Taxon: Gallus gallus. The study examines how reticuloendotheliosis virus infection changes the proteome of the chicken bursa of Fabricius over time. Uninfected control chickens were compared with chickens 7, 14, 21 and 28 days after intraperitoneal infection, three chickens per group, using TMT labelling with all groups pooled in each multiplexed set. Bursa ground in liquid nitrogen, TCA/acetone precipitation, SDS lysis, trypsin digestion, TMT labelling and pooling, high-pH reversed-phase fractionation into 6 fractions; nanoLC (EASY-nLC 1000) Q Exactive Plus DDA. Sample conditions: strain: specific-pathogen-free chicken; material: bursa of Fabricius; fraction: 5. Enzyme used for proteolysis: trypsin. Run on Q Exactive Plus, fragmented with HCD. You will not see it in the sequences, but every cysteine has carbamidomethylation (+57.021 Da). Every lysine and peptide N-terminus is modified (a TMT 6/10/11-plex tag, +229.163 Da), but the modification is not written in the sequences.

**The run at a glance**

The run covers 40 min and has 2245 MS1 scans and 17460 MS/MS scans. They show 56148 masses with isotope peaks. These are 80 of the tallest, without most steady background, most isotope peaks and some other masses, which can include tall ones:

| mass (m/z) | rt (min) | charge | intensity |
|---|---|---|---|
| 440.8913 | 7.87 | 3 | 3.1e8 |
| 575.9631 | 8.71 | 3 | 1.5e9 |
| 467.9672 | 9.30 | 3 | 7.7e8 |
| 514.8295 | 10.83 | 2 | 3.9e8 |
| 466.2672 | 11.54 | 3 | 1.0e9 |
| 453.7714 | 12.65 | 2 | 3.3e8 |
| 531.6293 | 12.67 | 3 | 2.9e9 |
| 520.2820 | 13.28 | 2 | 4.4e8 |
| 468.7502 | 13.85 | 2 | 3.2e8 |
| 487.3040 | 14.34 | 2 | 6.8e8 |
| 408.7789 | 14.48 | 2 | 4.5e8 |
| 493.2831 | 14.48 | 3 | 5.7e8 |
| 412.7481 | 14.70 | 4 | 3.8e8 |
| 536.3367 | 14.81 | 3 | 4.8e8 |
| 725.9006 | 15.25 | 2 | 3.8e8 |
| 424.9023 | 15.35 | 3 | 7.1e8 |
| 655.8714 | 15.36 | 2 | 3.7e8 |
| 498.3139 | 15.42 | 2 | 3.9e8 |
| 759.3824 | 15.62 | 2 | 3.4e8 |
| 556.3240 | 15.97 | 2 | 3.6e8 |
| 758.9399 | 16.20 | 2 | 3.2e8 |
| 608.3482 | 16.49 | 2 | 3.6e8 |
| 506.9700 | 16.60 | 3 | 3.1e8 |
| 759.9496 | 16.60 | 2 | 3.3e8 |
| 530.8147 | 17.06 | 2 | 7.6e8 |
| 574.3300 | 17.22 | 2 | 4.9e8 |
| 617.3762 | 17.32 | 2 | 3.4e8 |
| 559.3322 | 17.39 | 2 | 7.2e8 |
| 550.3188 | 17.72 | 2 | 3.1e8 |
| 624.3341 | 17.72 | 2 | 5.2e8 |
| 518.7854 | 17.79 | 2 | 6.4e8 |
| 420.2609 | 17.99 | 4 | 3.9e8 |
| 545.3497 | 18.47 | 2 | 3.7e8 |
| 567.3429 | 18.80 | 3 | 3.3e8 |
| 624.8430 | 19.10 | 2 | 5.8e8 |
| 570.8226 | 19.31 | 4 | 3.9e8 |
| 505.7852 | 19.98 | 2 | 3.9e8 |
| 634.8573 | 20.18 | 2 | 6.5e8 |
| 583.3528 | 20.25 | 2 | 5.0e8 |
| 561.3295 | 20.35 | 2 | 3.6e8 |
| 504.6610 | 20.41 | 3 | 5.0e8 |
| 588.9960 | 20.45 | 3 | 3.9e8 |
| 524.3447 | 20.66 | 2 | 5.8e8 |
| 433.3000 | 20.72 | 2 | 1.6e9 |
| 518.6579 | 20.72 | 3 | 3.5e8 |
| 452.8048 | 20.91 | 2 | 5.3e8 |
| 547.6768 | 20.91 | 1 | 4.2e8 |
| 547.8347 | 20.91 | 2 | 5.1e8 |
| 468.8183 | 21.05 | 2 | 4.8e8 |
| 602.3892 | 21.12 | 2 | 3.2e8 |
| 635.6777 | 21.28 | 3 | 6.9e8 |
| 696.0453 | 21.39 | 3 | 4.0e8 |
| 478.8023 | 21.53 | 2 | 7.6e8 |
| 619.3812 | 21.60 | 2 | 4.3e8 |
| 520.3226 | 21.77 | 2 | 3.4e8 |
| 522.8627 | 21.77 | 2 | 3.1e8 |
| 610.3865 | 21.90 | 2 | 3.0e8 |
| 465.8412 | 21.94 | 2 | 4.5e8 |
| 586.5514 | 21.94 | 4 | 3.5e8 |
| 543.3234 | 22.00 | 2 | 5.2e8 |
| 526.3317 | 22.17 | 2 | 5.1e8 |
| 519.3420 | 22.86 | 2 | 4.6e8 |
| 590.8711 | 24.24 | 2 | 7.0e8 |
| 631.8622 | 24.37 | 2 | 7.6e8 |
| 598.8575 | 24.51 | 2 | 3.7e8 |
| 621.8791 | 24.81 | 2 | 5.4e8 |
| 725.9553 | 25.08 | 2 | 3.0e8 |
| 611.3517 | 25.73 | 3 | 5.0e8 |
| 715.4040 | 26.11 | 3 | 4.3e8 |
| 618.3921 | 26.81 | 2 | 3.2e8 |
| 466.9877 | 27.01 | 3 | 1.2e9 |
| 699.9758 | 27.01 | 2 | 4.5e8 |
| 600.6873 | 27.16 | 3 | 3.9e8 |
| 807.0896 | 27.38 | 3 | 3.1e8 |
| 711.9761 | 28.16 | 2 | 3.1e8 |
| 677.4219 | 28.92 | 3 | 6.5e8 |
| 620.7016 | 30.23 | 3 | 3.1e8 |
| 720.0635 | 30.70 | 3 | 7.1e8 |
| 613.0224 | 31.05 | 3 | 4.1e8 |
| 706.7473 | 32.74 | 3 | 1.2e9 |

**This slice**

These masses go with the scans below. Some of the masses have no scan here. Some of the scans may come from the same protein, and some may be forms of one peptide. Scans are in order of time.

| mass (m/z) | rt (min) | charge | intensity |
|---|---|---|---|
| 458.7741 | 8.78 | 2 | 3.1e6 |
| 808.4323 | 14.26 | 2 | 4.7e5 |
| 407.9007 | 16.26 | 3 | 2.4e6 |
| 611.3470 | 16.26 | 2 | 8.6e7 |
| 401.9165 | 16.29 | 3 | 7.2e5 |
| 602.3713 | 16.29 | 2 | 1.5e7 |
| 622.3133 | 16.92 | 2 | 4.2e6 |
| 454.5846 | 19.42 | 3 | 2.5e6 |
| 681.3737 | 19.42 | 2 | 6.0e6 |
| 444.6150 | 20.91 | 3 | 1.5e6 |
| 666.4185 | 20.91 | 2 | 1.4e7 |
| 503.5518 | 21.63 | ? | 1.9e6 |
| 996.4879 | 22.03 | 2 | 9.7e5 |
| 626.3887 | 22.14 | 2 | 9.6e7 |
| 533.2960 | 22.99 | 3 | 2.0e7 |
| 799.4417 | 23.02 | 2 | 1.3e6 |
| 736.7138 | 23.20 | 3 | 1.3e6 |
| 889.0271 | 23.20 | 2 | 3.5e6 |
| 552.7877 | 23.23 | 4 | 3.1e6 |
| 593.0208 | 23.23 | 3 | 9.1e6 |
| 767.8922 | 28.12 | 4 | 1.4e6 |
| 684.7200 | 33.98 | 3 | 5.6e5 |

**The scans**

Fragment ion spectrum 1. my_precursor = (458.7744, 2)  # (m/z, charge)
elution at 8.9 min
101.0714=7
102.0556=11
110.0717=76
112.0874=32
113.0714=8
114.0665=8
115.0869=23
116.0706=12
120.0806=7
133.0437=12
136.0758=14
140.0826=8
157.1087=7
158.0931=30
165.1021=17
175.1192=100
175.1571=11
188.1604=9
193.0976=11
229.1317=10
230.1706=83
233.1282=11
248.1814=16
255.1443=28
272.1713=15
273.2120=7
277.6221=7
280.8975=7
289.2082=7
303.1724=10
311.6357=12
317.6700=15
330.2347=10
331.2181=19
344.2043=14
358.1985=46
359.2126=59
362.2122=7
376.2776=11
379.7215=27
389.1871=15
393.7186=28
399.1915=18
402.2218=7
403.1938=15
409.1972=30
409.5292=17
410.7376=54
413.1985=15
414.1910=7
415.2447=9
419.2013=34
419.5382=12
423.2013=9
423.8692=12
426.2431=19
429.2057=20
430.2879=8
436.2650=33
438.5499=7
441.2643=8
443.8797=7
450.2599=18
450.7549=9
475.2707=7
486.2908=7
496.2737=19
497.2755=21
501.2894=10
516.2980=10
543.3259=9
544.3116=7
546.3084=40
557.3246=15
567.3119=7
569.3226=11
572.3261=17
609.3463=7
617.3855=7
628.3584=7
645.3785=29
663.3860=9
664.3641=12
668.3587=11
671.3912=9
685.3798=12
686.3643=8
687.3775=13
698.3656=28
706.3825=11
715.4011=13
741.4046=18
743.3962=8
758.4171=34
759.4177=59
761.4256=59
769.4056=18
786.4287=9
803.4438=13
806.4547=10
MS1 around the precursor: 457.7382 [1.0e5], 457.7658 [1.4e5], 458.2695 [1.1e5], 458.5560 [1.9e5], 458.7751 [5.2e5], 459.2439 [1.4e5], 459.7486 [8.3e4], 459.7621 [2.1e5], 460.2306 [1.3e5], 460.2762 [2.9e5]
Possible peptides:
* SGTAVPR (prob. 90%)
Assigned peaks: y1+ +R at 175.1192 | y2+ +P at 272.1713 | y5+ +TAV at 543.3259 | b3+ +SGT at 475.2707 | b4+ +A at 546.3084 | b5+ +V at 645.3785 | y1-H2O+ at 157.1087 | y1-NH3+ at 158.0931 | y2-NH3+ at 255.1443 | a1+ at 289.2082 | a5+ at 617.3855 | prec-NH3++ at 450.2599 | R-NH3 immonium at 112.0874 | intact tag at 230.1706

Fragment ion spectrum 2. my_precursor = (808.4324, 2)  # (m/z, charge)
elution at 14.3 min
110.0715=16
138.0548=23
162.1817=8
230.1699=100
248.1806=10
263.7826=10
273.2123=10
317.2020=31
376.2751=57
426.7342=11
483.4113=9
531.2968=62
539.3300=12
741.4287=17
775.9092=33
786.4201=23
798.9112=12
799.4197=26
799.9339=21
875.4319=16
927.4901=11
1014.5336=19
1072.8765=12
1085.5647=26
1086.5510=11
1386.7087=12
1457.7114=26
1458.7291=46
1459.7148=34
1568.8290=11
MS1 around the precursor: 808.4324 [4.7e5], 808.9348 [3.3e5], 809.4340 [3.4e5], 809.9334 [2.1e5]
Possible peptides:
* SVDASGETTYK (prob. 99%)
Assigned peaks: y1+ +K at 376.2751 | y2+ +Y at 539.3300 | y4+ +TT at 741.4287 | y6+ +GE at 927.4901 | y7+ +S at 1014.5336 | y8+ +A at 1085.5647 | b1+ +S at 317.2020 | b3+ +VD at 531.2968 | b7+ at 875.4319 | y5-H2O++ at 426.7342 | prec-H2O++ at 799.4197 | intact tag at 230.1699

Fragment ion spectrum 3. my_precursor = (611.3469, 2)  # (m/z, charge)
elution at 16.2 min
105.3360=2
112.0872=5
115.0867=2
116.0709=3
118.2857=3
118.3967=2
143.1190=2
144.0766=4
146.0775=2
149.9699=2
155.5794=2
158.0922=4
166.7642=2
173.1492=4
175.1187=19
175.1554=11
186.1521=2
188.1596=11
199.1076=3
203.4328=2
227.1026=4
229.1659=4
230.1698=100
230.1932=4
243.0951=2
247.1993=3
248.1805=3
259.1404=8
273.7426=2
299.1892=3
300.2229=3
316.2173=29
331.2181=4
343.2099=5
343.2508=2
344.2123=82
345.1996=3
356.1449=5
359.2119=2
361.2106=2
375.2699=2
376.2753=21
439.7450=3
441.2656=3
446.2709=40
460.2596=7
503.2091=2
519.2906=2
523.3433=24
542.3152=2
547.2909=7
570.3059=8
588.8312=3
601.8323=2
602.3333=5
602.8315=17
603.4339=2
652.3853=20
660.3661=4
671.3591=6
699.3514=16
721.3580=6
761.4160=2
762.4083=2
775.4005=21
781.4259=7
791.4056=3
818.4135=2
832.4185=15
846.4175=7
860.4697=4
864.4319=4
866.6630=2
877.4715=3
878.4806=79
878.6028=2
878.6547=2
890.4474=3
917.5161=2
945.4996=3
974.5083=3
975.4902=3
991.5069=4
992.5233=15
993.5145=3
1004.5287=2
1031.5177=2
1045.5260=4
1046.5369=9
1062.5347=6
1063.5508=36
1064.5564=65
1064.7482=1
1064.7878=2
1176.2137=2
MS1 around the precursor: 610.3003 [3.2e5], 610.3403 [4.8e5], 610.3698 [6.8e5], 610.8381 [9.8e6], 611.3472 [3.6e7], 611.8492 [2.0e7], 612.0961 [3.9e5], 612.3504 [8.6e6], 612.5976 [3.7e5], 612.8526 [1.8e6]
Possible peptides:
* TESIDGLTR as its M+1 isotope (prob. 90%)
Assigned peaks: y1+ +R at 175.1187 | y4+ +GLT at 446.2709 | y7+ +SID at 761.4160 | y8+ +E at 890.4474 | b1+ +T at 331.2181 | b2+ +E at 460.2596 | b3+ +S at 547.2909 | b4+ +I at 660.3661 | b5+ +D at 775.4005 | b6+ +G at 832.4185 | b7+ +L at 945.4996 | b8+ +T at 1046.5369 | y1-NH3+ at 158.0922 | y2-NH3+ at 259.1404 | a3+ at 519.2906 | a7+ at 917.5161 | prec-H2O++ at 601.8323 | prec-NH3++ at 602.3333 | R-NH3 immonium at 112.0872 | intact tag at 230.1698 | prec-NH3++ iso1 at 602.8315

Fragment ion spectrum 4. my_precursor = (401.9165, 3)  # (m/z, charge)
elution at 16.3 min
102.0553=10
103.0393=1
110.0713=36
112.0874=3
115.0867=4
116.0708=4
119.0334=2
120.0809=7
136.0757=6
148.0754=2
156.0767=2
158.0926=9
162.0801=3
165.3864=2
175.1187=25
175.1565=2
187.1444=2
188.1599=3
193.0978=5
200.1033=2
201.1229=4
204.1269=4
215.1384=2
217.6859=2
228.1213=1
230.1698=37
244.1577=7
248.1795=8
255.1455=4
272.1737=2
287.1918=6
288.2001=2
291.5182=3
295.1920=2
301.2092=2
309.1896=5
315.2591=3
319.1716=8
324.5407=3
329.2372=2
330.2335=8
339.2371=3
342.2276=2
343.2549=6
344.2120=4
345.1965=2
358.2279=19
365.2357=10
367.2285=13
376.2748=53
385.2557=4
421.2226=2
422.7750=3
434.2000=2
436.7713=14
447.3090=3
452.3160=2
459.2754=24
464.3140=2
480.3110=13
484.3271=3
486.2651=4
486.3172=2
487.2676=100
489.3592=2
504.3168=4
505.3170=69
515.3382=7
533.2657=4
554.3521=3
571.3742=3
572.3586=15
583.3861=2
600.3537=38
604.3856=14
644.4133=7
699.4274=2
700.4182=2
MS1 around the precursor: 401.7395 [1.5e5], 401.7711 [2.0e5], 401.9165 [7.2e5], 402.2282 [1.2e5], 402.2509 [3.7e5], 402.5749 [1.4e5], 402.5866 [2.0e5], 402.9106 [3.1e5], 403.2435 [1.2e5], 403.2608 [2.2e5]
Possible peptides:
* GAEIVEK (prob. 98%)
Assigned peaks: y1+ +K at 376.2748 | y2+ +E at 505.3170 | y3+ +V at 604.3856 | y6++ +AEI at 459.2754 | b1+ +G at 287.1918 | b2+ +A at 358.2279 | b3+ +E at 487.2676 | b4+ +I at 600.3537 | b5+ +V at 699.4274 | y2-H2O++ at 244.1577 | a2+ at 330.2335 | a4+ at 572.3586 | E immonium at 102.0553 | intact tag at 230.1698

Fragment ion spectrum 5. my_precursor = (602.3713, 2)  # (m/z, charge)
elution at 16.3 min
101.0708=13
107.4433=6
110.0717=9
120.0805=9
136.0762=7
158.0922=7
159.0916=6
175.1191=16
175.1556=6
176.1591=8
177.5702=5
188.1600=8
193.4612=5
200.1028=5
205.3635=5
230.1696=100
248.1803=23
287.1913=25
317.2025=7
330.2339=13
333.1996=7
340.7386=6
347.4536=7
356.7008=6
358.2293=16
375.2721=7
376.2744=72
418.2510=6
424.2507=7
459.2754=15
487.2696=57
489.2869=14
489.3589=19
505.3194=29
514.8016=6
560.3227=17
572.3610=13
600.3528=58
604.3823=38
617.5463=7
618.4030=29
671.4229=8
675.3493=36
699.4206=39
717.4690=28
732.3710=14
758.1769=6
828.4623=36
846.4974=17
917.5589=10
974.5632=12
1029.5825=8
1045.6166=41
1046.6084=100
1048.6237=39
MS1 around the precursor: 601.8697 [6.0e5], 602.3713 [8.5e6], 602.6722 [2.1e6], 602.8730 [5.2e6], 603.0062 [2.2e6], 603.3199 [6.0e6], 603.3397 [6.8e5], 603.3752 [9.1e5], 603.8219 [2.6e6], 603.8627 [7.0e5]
Same neutral mass as scan 4, at another charge and at about the same time. Shared peaks include that scan's b2+, b3+, b4+, b5+, y1+, y2+, y3+ and y6++.
Possible peptides:
* GAEIVEK (prob. 99%)
Assigned peaks: y1+ +K at 376.2744 | y2+ +E at 505.3194 | y3+ +V at 604.3823 | y4+ +I at 717.4690 | y6+ +AE at 917.5589 | y6++ at 459.2754 | b1+ +G at 287.1913 | b2+ +A at 358.2293 | b3+ +E at 487.2696 | b4+ +I at 600.3528 | b5+ +V at 699.4206 | b6+ +E at 828.4623 | a2+ at 330.2339 | a4+ at 572.3610 | a5+ at 671.4229 | intact tag at 230.1696

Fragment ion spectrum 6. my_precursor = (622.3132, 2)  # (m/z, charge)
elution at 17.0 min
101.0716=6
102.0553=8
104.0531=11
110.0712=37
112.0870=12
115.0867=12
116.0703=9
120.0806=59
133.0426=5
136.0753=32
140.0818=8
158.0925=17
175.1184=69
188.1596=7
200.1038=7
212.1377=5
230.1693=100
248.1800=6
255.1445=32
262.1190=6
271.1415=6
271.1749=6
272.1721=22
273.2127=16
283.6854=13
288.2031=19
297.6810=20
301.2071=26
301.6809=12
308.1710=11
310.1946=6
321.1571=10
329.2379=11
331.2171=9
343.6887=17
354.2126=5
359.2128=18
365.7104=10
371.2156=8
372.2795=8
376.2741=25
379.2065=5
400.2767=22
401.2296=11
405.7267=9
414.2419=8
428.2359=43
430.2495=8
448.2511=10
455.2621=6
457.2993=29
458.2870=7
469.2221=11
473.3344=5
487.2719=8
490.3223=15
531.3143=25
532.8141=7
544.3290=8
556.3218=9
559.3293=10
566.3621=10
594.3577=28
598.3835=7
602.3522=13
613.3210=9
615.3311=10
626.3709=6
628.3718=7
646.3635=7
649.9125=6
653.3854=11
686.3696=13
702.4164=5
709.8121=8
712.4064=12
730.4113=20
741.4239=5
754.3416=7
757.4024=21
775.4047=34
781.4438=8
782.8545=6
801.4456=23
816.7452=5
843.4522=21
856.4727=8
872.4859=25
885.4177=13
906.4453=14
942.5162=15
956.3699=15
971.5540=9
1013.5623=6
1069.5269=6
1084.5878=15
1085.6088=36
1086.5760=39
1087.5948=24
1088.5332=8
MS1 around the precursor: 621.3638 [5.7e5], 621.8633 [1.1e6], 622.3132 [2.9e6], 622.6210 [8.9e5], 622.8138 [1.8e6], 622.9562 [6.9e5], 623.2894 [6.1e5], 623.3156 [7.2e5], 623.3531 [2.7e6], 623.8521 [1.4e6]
Possible peptides:
* ESLSEMYR (prob. 99%)
Assigned peaks: y1+ +R at 175.1184 | y3+ +MY at 469.2221 | y7+ at 885.4177 | b1+ +E at 359.2128 | b3+ +SL at 559.3293 | b4+ +S at 646.3635 | b5+ +E at 775.4047 | b6+ +M at 906.4453 | y1-NH3+ at 158.0925 | y2-NH3+ at 321.1571 | b2-H2O+ at 428.2359 | b5-H2O+ at 757.4024 | a1+ at 331.2171 | E immonium at 102.0553 | M immonium at 104.0531 | R-NH3 immonium at 112.0870 | Y immonium at 136.0753 | intact tag at 230.1693

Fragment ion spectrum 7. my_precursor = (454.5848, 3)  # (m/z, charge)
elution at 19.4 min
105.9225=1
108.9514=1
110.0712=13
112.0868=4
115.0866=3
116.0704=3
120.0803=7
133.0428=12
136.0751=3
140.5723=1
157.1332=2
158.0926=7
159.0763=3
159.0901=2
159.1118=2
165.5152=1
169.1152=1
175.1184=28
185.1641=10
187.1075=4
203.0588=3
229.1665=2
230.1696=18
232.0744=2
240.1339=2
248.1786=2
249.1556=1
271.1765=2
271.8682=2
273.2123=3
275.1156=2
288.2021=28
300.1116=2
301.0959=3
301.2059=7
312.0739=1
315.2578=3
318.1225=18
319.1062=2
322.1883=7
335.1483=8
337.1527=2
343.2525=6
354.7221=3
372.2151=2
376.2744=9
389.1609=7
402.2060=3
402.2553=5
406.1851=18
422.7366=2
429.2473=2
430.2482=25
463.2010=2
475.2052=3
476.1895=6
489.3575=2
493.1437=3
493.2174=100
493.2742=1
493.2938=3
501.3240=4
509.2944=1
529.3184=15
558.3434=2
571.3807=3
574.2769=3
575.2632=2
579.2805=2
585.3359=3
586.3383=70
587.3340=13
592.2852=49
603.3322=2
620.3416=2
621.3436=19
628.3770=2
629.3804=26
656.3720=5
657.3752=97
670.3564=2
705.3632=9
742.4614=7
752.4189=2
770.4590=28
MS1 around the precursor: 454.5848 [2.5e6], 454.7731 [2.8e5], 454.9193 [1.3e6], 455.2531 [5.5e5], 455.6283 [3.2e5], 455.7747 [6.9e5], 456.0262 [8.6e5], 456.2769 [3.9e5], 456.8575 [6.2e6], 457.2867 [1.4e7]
Possible peptides:
* AEVGALVSACR (prob. 99%)
Assigned peaks: y1+ +R at 175.1184 | y2+ +C at 335.1483 | y3+ +A at 406.1851 | y4+ +S at 493.2174 | y5+ +V at 592.2852 | y6+ +L at 705.3632 | b1+ +A at 301.2059 | b2+ +E at 430.2482 | b3+ +V at 529.3184 | b4+ +G at 586.3383 | b5+ +A at 657.3752 | b6+ +L at 770.4590 | y1-NH3+ at 158.0926 | y2-NH3+ at 318.1225 | y3-NH3+ at 389.1609 | y4-H2O+ at 475.2052 | y4-NH3+ at 476.1895 | y5-H2O+ at 574.2769 | y5-NH3+ at 575.2632 | a1+ at 273.2123 | a2+ at 402.2553 | a3+ at 501.3240 | a4+ at 558.3434 | a5+ at 629.3804 | a6+ at 742.4614 | int SA at 159.0763 | int VS-CO at 159.1118 | int VS at 187.1075 | int AC at 232.0744 | int SAC-H2O at 301.0959 | int SAC at 319.1062 | R-NH3 immonium at 112.0868 | C(cam) immonium at 133.0428 | intact tag at 230.1696

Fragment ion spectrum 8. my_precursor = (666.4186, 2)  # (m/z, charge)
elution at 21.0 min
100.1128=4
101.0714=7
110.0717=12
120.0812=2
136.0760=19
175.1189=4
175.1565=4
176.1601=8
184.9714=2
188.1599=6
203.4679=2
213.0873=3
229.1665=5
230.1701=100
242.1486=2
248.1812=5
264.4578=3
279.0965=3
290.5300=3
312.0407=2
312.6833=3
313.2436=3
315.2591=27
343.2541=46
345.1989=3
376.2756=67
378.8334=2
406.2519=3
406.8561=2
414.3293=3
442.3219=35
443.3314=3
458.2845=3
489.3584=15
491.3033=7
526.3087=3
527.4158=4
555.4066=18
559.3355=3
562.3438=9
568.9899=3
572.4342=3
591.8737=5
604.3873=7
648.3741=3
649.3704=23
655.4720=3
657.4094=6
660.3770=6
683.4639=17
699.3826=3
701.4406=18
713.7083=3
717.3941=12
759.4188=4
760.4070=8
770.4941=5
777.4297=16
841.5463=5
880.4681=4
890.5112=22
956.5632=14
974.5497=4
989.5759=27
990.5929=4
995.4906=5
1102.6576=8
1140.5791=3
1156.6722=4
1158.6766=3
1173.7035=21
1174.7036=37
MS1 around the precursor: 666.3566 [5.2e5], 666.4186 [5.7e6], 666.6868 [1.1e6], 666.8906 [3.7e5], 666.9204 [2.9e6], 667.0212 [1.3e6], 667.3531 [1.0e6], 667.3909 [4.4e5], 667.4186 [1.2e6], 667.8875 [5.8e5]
Possible peptides:
* IVLQSADK (prob. 99%)
Assigned peaks: y1+ +K at 376.2756 | y2+ +D at 491.3033 | y3+ +A at 562.3438 | y4+ +S at 649.3704 | y5+ +Q at 777.4297 | y6+ +L at 890.5112 | y7+ +V at 989.5759 | b1+ +I at 343.2541 | b2+ +V at 442.3219 | b3+ +L at 555.4066 | b4+ +Q at 683.4639 | b5+ +S at 770.4941 | b7+ +AD at 956.5632 | y5-H2O+ at 759.4188 | y5-NH3+ at 760.4070 | a1+ at 315.2591 | a2+ at 414.3293 | a3+ at 527.4158 | a4+ at 655.4720 | prec-H2O++ at 657.4094 | int LQ at 242.1486 | Q immonium at 101.0714 | intact tag at 230.1701
Further peaks fit a co-eluting peptide: DLTTGYDSSQPDLK (3+), giving b2+ at 458.2845 | y2+ at 489.3584 | y3+ at 604.3873 | b4+ at 660.3770 | y4+ at 701.4406 | b5+ at 717.3941 | b7+ at 995.4906

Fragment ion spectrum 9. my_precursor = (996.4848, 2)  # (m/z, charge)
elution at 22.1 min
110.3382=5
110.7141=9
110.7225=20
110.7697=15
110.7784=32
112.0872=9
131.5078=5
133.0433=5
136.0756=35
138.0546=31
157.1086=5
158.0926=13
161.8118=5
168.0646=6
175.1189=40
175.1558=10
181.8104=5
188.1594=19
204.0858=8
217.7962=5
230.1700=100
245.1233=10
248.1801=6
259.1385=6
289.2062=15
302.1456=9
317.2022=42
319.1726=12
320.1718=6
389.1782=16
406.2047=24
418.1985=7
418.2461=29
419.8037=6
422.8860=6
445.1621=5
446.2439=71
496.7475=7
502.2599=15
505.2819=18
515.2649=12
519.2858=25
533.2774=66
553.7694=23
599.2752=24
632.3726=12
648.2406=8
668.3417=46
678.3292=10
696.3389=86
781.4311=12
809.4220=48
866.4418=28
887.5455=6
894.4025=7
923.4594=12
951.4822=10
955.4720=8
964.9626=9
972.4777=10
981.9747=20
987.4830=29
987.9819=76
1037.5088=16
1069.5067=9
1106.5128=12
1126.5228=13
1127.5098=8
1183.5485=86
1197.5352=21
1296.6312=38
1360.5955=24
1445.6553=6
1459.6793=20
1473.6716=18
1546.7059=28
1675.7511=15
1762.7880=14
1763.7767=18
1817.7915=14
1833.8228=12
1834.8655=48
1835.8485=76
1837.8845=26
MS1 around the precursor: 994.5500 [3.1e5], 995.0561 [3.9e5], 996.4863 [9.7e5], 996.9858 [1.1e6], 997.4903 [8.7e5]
Possible peptides:
* SESYIGGNCYILSGSR (prob. 99%)
Assigned peaks: y1+ +R at 175.1189 | y3+ +GS at 319.1726 | y4+ +S at 406.2047 | y5+ +L at 519.2858 | y6+ +I at 632.3726 | y8+ +CY at 955.4720 | y9+ +N at 1069.5067 | y10+ +G at 1126.5228 | y11+ +G at 1183.5485 | y12+ +I at 1296.6312 | y13+ +Y at 1459.6793 | y14+ +S at 1546.7059 | y15+ +E at 1675.7511 | b1+ +S at 317.2022 | b2+ +E at 446.2439 | b3+ +S at 533.2774 | b4+ +Y at 696.3389 | b5+ +I at 809.4220 | b6+ +G at 866.4418 | b7+ +G at 923.4594 | b8+ +N at 1037.5088 | b9+ +C at 1197.5352 | b10+ +Y at 1360.5955 | b11+ +I at 1473.6716 | y1-H2O+ at 157.1086 | y1-NH3+ at 158.0926 | y2-NH3+ at 245.1233 | y3-NH3+ at 302.1456 | y4-NH3+ at 389.1782 | y5-NH3+ at 502.2599 | b3-H2O+ at 515.2649 | b4-H2O+ at 678.3292 | a1+ at 289.2062 | a2+ at 418.2461 | a3+ at 505.2819 | a4+ at 668.3417 | a5+ at 781.4311 | prec-H2O++ at 987.4830 | prec-NH3++ at 987.9819 | R-NH3 immonium at 112.0872 | C(cam) immonium at 133.0433 | Y immonium at 136.0756 | intact tag at 230.1700

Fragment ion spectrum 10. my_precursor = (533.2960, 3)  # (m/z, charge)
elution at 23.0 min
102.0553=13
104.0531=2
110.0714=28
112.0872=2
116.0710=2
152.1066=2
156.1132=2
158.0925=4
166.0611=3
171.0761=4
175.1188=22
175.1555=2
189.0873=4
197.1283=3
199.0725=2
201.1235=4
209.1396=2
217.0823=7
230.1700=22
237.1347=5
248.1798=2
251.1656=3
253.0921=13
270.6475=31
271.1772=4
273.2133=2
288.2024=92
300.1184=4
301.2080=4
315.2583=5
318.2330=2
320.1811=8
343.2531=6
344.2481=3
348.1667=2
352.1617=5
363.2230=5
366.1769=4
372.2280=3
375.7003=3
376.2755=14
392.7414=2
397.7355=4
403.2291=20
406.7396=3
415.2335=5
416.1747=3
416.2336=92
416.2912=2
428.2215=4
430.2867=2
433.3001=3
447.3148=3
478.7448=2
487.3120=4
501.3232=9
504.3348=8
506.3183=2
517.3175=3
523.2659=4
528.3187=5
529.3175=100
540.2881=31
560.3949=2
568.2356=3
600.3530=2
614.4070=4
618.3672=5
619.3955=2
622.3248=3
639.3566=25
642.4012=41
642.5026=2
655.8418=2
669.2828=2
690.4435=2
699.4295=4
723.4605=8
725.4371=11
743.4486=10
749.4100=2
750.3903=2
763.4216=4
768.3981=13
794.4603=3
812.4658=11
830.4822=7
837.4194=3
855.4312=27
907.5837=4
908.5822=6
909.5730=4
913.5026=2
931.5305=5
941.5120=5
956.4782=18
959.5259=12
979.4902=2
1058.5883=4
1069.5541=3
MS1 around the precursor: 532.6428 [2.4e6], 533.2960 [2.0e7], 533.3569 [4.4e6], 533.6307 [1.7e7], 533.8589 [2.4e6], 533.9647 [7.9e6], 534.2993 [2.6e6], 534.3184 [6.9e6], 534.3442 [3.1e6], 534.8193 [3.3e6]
Possible peptides:
* ADILTSEVHDLR (prob. 99%)
Assigned peaks: y1+ +R at 175.1188 | y2+ +L at 288.2024 | y3+ +D at 403.2291 | y4+ +H at 540.2881 | y4++ at 270.6475 | y5+ +V at 639.3566 | y5++ at 320.1811 | y6+ +E at 768.3981 | y7+ +S at 855.4312 | y7++ at 428.2215 | y8+ +T at 956.4782 | y8++ at 478.7448 | y9+ +L at 1069.5541 | b1+ +A at 301.2080 | b2+ +D at 416.2336 | b3+ +I at 529.3175 | b4+ +L at 642.4012 | b5+ +T at 743.4486 | b6+ +S at 830.4822 | b7+ +E at 959.5259 | b8+ +V at 1058.5883 | b10++ +HD at 655.8418 | y1-NH3+ at 158.0925 | y2-NH3+ at 271.1772 | y4-NH3+ at 523.2659 | y5-NH3+ at 622.3248 | y6-H2O+ at 750.3903 | y6-H2O++ at 375.7003 | y7-H2O+ at 837.4194 | b5-H2O+ at 725.4371 | b6-H2O+ at 812.4658 | b7-H2O+ at 941.5120 | a1+ at 273.2133 | a3+ at 501.3232 | a4+ at 614.4070 | a7+ at 931.5305 | int TS-H2O at 171.0761 | int TS at 189.0873 | int SE-H2O at 199.0725 | int VH-CO at 209.1396 | int SE at 217.0823 | int VH at 237.1347 | int HD at 253.0921 | int EVH-H2O at 348.1667 | int VHD at 352.1617 | int EVH at 366.1769 | E immonium at 102.0553 | H immonium at 110.0714 | R-NH3 immonium at 112.0872 | intact tag at 230.1700

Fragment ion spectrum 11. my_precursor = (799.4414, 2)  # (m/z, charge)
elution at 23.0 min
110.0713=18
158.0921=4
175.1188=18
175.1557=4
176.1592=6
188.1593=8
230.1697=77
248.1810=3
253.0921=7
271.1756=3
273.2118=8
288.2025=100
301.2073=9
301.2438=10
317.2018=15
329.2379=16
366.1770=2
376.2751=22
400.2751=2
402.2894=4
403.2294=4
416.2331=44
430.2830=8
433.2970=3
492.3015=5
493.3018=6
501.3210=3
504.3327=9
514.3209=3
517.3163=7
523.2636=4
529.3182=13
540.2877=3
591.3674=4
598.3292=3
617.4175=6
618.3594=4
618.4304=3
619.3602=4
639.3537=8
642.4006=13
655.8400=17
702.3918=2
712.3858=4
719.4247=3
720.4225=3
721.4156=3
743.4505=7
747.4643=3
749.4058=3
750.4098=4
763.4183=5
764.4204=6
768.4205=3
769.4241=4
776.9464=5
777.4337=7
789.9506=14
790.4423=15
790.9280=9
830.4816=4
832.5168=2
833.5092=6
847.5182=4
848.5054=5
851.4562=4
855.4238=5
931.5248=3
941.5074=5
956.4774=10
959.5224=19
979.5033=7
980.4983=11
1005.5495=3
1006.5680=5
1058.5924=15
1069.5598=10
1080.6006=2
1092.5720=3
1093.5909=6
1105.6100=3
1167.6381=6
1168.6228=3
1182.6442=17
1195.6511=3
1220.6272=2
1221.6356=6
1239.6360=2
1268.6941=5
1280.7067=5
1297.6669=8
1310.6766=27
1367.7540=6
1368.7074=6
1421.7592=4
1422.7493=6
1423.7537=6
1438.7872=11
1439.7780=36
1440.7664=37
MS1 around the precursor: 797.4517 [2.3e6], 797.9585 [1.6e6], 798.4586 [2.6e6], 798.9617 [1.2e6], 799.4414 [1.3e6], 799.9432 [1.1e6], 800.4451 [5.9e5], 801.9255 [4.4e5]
Same neutral mass as scan 10, in a different charge state and at about the same time. Shared peaks include that scan's y1+, y2+, y3+, y4+, y5+, y7+, y8+ and y9+.
Possible peptides:
* ADILTSEVHDLR (prob. 99%)
Assigned peaks: y1+ +R at 175.1188 | y2+ +L at 288.2025 | y3+ +D at 403.2294 | y4+ +H at 540.2877 | y5+ +V at 639.3537 | y7+ +SE at 855.4238 | y8+ +T at 956.4774 | y9+ +L at 1069.5598 | y10+ +I at 1182.6442 | y11+ +D at 1297.6669 | b1+ +A at 301.2073 | b2+ +D at 416.2331 | b3+ +I at 529.3182 | b4+ +L at 642.4006 | b5+ +T at 743.4505 | b6+ +S at 830.4816 | b7+ +E at 959.5224 | b8+ +V at 1058.5924 | b9+ +H at 1195.6511 | b9++ at 598.3292 | b10+ +D at 1310.6766 | b10++ at 655.8400 | b11+ +L at 1423.7537 | b11++ at 712.3858 | y1-NH3+ at 158.0921 | y2-NH3+ at 271.1756 | y4-NH3+ at 523.2636 | b7-H2O+ at 941.5074 | a1+ at 273.2118 | a3+ at 501.3210 | a7+ at 931.5248 | prec-NH3++ at 790.9280 | int HD at 253.0921 | int EVH at 366.1770 | H immonium at 110.0713 | intact tag at 230.1697

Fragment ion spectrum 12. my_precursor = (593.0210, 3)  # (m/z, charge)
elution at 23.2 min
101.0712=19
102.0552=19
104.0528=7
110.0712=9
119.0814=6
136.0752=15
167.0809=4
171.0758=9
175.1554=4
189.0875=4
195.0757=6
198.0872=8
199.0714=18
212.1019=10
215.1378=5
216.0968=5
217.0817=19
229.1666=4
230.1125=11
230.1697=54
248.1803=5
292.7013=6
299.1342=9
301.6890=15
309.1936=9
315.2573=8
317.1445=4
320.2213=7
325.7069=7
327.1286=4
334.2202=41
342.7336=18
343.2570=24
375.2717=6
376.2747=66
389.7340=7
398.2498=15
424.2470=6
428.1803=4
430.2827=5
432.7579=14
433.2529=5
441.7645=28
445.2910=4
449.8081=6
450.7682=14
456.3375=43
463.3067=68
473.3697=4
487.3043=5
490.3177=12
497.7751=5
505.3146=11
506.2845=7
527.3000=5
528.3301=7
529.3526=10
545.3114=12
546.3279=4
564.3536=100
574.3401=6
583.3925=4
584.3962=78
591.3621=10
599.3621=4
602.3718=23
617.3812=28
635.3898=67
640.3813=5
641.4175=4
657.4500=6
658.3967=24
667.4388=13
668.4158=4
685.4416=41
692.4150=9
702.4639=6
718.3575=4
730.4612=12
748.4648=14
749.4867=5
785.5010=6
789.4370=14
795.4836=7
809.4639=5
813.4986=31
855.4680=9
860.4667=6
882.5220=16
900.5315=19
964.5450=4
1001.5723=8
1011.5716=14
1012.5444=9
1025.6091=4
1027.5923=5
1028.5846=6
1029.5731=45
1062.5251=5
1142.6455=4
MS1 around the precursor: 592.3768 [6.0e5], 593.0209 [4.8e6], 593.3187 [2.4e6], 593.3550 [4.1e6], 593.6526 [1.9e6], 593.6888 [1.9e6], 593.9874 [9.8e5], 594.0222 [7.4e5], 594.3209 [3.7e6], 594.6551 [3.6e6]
Possible peptides:
* LLQTQSELATSK (prob. 99%)
Assigned peaks: y1+ +K at 376.2747 | y2+ +S at 463.3067 | y3+ +T at 564.3536 | y4+ +A at 635.3898 | y5+ +L at 748.4648 | y7+ +SE at 964.5450 | b1+ +L at 343.2570 | b2+ +L at 456.3375 | b3+ +Q at 584.3962 | b4+ +T at 685.4416 | b5+ +Q at 813.4986 | b6+ +S at 900.5315 | b7+ +E at 1029.5731 | b8+ +L at 1142.6455 | y2-H2O+ at 445.2910 | y4-H2O+ at 617.3812 | y4-H2O++ at 309.1936 | y5-H2O+ at 730.4612 | b4-H2O+ at 667.4388 | b4-NH3+ at 668.4158 | b5-H2O+ at 795.4836 | b6-H2O+ at 882.5220 | b7-H2O+ at 1011.5716 | b7-NH3+ at 1012.5444 | a1+ at 315.2573 | a4+ at 657.4500 | a5+ at 785.5010 | a7+ at 1001.5723 | int TS-H2O at 171.0758 | int TS at 189.0875 | int QS-H2O at 198.0872 | int SE-H2O at 199.0714 | int QT-H2O at 212.1019 | int QS at 216.0968 | int SE at 217.0817 | int QT at 230.1125 | int TQS-H2O at 299.1342 | int TQS at 317.1445 | Q immonium at 101.0712 | E immonium at 102.0552 | intact tag at 230.1697

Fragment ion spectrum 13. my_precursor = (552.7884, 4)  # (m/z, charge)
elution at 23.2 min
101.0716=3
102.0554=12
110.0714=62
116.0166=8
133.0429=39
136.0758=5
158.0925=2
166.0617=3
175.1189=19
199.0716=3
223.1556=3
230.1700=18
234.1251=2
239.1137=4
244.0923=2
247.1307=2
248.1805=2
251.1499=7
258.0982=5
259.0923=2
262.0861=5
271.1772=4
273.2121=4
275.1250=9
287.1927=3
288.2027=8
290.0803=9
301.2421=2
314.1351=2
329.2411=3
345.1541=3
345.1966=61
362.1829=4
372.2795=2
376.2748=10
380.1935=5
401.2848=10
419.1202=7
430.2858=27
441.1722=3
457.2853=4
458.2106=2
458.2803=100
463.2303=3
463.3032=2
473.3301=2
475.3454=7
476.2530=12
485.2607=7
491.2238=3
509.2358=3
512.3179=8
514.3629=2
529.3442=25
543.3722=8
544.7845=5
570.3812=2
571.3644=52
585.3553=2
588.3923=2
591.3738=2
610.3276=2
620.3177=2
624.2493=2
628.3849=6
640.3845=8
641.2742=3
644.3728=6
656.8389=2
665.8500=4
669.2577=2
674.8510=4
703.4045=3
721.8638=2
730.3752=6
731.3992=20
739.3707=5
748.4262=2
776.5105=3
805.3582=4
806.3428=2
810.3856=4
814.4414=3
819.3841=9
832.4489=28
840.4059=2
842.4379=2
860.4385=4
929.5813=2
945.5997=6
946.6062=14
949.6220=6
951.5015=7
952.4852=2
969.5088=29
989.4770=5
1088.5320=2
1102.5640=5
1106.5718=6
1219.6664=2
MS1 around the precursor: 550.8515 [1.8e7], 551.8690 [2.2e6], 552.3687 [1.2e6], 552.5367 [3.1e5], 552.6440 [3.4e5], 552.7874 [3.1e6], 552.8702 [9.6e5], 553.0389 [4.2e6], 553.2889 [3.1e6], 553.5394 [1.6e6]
Possible peptides:
* DLLCEELHHTSDQLIR (prob. 99%)
Assigned peaks: y1+ +R at 175.1189 | y2+ +I at 288.2027 | y3+ +L at 401.2848 | y4+ +Q at 529.3442 | y5+ +D at 644.3728 | y7+ +TS at 832.4489 | y8+ +H at 969.5088 | y8++ at 485.2607 | y9+ +H at 1106.5718 | y10+ +L at 1219.6664 | y10++ at 610.3276 | y11++ +E at 674.8510 | y13++ +CE at 819.3841 | b1+ +D at 345.1966 | b2+ +L at 458.2803 | b3+ +L at 571.3644 | b4+ +C at 731.3992 | b5+ +E at 860.4385 | b6+ +E at 989.4770 | b7+ +L at 1102.5640 | b8++ +H at 620.3177 | b10++ +HT at 739.3707 | b12++ +SD at 840.4059 | y1-NH3+ at 158.0925 | y2-NH3+ at 271.1772 | y4-NH3+ at 512.3179 | y7-H2O+ at 814.4414 | y8-H2O+ at 951.5015 | y8-NH3+ at 952.4852 | y8-H2O++ at 476.2530 | y9-H2O++ at 544.7845 | y11-H2O++ at 665.8500 | y13-H2O++ at 810.3856 | b5-H2O+ at 842.4379 | b10-H2O++ at 730.3752 | a2+ at 430.2858 | a3+ at 543.3722 | a4+ at 703.4045 | int LH-CO at 223.1556 | int HT at 239.1137 | int DQ at 244.0923 | int HH-CO at 247.1307 | int LH at 251.1499 | int EE at 259.0923 | int CE-CO at 262.0861 | int HH at 275.1250 | int CE at 290.0803 | int ELH-H2O at 362.1829 | int ELH at 380.1935 | int CEE at 419.1202 | int HTSD at 441.1722 | int EELH at 509.2358 | Q immonium at 101.0716 | E immonium at 102.0554 | H immonium at 110.0714 | C(cam) immonium at 133.0429 | intact tag at 230.1700

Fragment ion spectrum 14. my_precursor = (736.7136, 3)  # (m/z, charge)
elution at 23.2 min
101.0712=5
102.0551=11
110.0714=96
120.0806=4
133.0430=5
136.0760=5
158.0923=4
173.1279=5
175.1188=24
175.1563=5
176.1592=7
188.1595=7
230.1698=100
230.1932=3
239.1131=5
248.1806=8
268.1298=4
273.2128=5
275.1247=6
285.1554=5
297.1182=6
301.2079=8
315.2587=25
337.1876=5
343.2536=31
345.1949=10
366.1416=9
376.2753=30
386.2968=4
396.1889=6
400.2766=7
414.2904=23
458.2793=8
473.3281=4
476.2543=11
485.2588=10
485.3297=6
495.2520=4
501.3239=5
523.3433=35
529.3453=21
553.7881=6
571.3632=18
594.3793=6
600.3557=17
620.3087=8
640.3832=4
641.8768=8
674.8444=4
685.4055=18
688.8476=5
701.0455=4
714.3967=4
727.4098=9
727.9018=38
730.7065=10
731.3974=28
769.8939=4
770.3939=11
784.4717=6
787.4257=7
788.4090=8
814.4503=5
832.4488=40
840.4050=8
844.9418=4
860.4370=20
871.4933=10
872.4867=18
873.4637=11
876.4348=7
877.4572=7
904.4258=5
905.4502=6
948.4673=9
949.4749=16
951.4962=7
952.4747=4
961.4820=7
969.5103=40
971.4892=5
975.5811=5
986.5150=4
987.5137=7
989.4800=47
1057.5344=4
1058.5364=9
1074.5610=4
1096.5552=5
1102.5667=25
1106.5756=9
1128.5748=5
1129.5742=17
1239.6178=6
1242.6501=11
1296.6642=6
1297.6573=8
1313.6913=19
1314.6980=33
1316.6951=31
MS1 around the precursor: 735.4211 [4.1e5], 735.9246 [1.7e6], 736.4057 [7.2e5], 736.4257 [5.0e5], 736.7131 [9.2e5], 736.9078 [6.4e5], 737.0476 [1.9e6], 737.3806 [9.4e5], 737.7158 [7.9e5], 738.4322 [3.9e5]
The same neutral mass as scan 13, in a different charge state and at about the same time. The peaks in common include that scan's b12++, y1+, y4+, y7+, y8+, y8++, y9+ and y11++.
Possible peptides:
* DLLCEELHHTSDQLIR (prob. 99%)
Assigned peaks: y1+ +R at 175.1188 | y4+ +QLI at 529.3453 | y7+ +TSD at 832.4488 | y8+ +H at 969.5103 | y8++ at 485.2588 | y9+ +H at 1106.5756 | y9++ at 553.7881 | y11++ +EL at 674.8444 | b1+ +D at 345.1949 | b2+ +L at 458.2793 | b3+ +L at 571.3632 | b4+ +C at 731.3974 | b5+ +E at 860.4370 | b6+ +E at 989.4800 | b7+ +L at 1102.5667 | b8+ +H at 1239.6178 | b8++ at 620.3087 | b9++ +H at 688.8476 | b12++ +TSD at 840.4050 | b13++ +Q at 904.4258 | y1-NH3+ at 158.0923 | y7-H2O+ at 814.4503 | y8-H2O+ at 951.4962 | y8-NH3+ at 952.4747 | y8-H2O++ at 476.2543 | a6+ at 961.4820 | prec-H2O+++ at 730.7065 | Q immonium at 101.0712 | E immonium at 102.0551 | H immonium at 110.0714 | C(cam) immonium at 133.0430 | intact tag at 230.1698

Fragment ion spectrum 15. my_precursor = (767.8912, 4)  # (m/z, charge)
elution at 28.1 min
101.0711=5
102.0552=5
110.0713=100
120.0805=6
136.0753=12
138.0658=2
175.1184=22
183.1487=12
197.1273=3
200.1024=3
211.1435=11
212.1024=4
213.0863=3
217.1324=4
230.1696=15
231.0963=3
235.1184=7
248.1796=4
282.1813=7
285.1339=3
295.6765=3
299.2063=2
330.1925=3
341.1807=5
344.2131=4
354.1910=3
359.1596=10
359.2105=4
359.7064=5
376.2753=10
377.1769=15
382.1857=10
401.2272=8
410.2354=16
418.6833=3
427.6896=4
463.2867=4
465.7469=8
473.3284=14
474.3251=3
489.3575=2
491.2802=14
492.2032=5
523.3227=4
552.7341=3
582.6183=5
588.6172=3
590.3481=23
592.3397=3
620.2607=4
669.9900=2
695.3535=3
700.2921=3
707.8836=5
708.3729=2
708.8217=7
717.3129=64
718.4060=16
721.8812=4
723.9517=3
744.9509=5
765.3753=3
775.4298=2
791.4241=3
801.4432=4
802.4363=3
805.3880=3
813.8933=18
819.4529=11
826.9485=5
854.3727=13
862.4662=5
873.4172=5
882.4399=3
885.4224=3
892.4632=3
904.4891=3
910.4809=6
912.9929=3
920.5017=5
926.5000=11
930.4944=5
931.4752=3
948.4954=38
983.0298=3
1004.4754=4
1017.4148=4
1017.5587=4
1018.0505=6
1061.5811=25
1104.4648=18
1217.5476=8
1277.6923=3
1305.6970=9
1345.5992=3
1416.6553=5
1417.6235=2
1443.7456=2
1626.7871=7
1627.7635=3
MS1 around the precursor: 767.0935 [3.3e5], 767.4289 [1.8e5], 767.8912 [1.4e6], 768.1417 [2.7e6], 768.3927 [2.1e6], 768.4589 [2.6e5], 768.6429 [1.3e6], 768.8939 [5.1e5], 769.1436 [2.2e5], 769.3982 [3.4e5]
Possible peptides:
* NFVQTELPFHPLAQISYHPQDSDR (prob. 99%)
Assigned peaks: y1+ +R at 175.1184 | y3+ +SD at 377.1769 | y4+ +D at 492.2032 | y5+ +Q at 620.2607 | y6+ +P at 717.3129 | y6++ at 359.1596 | y7+ +H at 854.3727 | y7++ at 427.6896 | y9+ +SY at 1104.4648 | y9++ at 552.7341 | y10+ +I at 1217.5476 | y11+ +Q at 1345.5992 | y12+ +A at 1416.6553 | y12++ at 708.8217 | y13++ +L at 765.3753 | y14+ +P at 1626.7871 | y14++ at 813.8933 | y15+++ +H at 588.6172 | y17++ +PF at 1004.4754 | y17+++ at 669.9900 | b1+ +N at 344.2131 | b2+ +F at 491.2802 | b3+ +V at 590.3481 | b4+ +Q at 718.4060 | b5+ +T at 819.4529 | b6+ +E at 948.4954 | b7+ +L at 1061.5811 | b9+ +PF at 1305.6970 | b10++ +H at 721.8812 | b12++ +PL at 826.9485 | b13++ +A at 862.4662 | b14++ +Q at 926.5000 | b15++ +I at 983.0298 | y6-NH3+ at 700.2921 | y7-H2O++ at 418.6833 | y14-NH3++ at 805.3880 | y15-H2O++ at 873.4172 | b5-H2O+ at 801.4432 | b6-NH3+ at 931.4752 | b16-H2O++ at 1017.5587 | b16-NH3++ at 1018.0505 | a2+ at 463.2867 | a6+ at 920.5017 | int LP-CO at 183.1487 | int AQ at 200.1024 | int LP at 211.1435 | int TE-H2O at 213.0863 | int TE at 231.0963 | int HP at 235.1184 | int PLA at 282.1813 | int FH at 285.1339 | int PFH at 382.1857 | int PLAQ at 410.2354 | int PLAQI at 523.3227 | Q immonium at 101.0711 | E immonium at 102.0552 | H immonium at 110.0713 | F immonium at 120.0805 | Y immonium at 136.0753 | intact tag at 230.1696

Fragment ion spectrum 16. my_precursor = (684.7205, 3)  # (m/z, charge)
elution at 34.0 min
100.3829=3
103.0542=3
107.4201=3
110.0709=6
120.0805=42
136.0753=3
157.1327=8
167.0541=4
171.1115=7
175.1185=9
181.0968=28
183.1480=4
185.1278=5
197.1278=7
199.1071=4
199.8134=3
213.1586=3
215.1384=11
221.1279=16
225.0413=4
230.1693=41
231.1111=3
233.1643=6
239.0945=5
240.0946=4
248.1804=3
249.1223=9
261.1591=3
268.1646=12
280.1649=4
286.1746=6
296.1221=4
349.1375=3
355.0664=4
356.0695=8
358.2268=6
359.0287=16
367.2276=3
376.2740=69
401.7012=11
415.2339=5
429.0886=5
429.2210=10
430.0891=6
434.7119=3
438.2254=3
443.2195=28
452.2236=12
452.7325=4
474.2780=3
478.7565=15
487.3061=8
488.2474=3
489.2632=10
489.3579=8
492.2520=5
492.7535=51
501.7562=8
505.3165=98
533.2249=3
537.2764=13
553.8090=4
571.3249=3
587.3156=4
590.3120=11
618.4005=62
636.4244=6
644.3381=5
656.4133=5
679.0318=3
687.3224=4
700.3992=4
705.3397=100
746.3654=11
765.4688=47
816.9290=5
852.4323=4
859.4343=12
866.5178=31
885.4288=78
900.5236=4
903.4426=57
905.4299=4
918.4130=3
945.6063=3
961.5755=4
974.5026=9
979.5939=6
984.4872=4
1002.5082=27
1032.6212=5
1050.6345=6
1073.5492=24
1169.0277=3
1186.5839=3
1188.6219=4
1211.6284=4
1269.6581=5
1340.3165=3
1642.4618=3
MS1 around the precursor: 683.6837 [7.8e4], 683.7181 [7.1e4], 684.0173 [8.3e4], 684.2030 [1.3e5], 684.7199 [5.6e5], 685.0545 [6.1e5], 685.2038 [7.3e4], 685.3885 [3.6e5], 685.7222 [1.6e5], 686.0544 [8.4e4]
Possible peptides:
* QMTDPTVALTFLEK (prob. 99%)
Assigned peaks: y1+ +K at 376.2740 | y2+ +E at 505.3165 | y3+ +L at 618.4005 | y4+ +F at 765.4688 | y5+ +T at 866.5178 | y6+ +L at 979.5939 | y7+ +A at 1050.6345 | b1+ +Q at 358.2268 | b2+ +M at 489.2632 | b3+ +T at 590.3120 | b4+ +D at 705.3397 | b6+ +PT at 903.4426 | b7+ +V at 1002.5082 | b8+ +A at 1073.5492 | y2-H2O+ at 487.3061 | y7-H2O+ at 1032.6212 | b4-H2O+ at 687.3224 | b6-H2O+ at 885.4288 | b7-H2O+ at 984.4872 | b10-H2O+ at 1269.6581 | int AL-CO at 157.1327 | int VA at 171.1115 | int PT-H2O at 181.0968 | int AL at 185.1278 | int LT-H2O at 197.1278 | int PT at 199.1071 | int LT at 215.1384 | int TF-CO at 221.1279 | int TF-H2O at 231.1111 | int FL-CO at 233.1643 | int TF at 249.1223 | int FL at 261.1591 | int ALT-H2O at 268.1646 | int ALT at 286.1746 | F immonium at 120.0805 | intact tag at 230.1693

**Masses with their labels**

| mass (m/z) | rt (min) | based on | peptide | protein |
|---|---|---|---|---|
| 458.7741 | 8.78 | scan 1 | SGTAVPR | PIP5K1A |
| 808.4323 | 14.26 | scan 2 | SVDASGETTYK | a variant or close relative of PIP5K1A |
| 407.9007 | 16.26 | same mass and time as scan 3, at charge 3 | TESIDGLTR as its M+1 isotope | KIF15 |
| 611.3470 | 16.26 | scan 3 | TESIDGLTR as its M+1 isotope | KIF15 |
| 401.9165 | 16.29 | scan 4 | GAEIVEK | LRBA |
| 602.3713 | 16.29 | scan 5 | GAEIVEK | LRBA |
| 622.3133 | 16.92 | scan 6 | ESLSEMYR | LRBA |
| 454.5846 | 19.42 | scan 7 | AEVGALVSACR | IMP4 |
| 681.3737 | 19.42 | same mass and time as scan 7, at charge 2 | AEVGALVSACR | IMP4 |
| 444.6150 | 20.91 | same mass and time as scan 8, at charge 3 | IVLQSADK | KIF15 |
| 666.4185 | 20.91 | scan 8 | IVLQSADK | KIF15 |
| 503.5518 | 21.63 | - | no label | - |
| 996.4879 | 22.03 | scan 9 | SESYIGGNCYILSGSR | LRBA |
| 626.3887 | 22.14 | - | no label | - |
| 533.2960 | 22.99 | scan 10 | ADILTSEVHDLR | KIF15 |
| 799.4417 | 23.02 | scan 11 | ADILTSEVHDLR | KIF15 |
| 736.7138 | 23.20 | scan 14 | DLLCEELHHTSDQLIR | KIF15 |
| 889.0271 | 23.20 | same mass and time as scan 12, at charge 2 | LLQTQSELATSK | KIF15 |
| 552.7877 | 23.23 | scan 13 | DLLCEELHHTSDQLIR | KIF15 |
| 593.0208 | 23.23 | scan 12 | LLQTQSELATSK | KIF15 |
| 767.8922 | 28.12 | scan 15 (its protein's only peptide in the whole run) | NFVQTELPFHPLAQISYHPQDSDR | SORT1 (rests on one peptide) |
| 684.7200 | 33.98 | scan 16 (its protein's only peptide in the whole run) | QMTDPTVALTFLEK | PSMD13 (rests on one peptide) |

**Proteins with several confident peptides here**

- Scans 1 and 2: 2 peptides of Phosphatidylinositol-4-phosphate 5-kinase type 1 alpha (PIP5K1A, A0A8V1ALV9) or of its close relatives.
- Scans 3, 8, 10, 11, 12, 13 and 14: 5 peptides of Kinesin family member 15 (KIF15, A0A8V0Z5V9). These scans cover residues 596-607, 801-820, 1011-1019 and 1068-1083 of its 1406 residues.
- Scans 4, 5, 6 and 9: 3 peptides of LPS responsive beige-like anchor protein (LRBA, A0A8V0XM98). These scans cover residues 993-1000, 1027-1033 and 2687-2702 of its 2909 residues.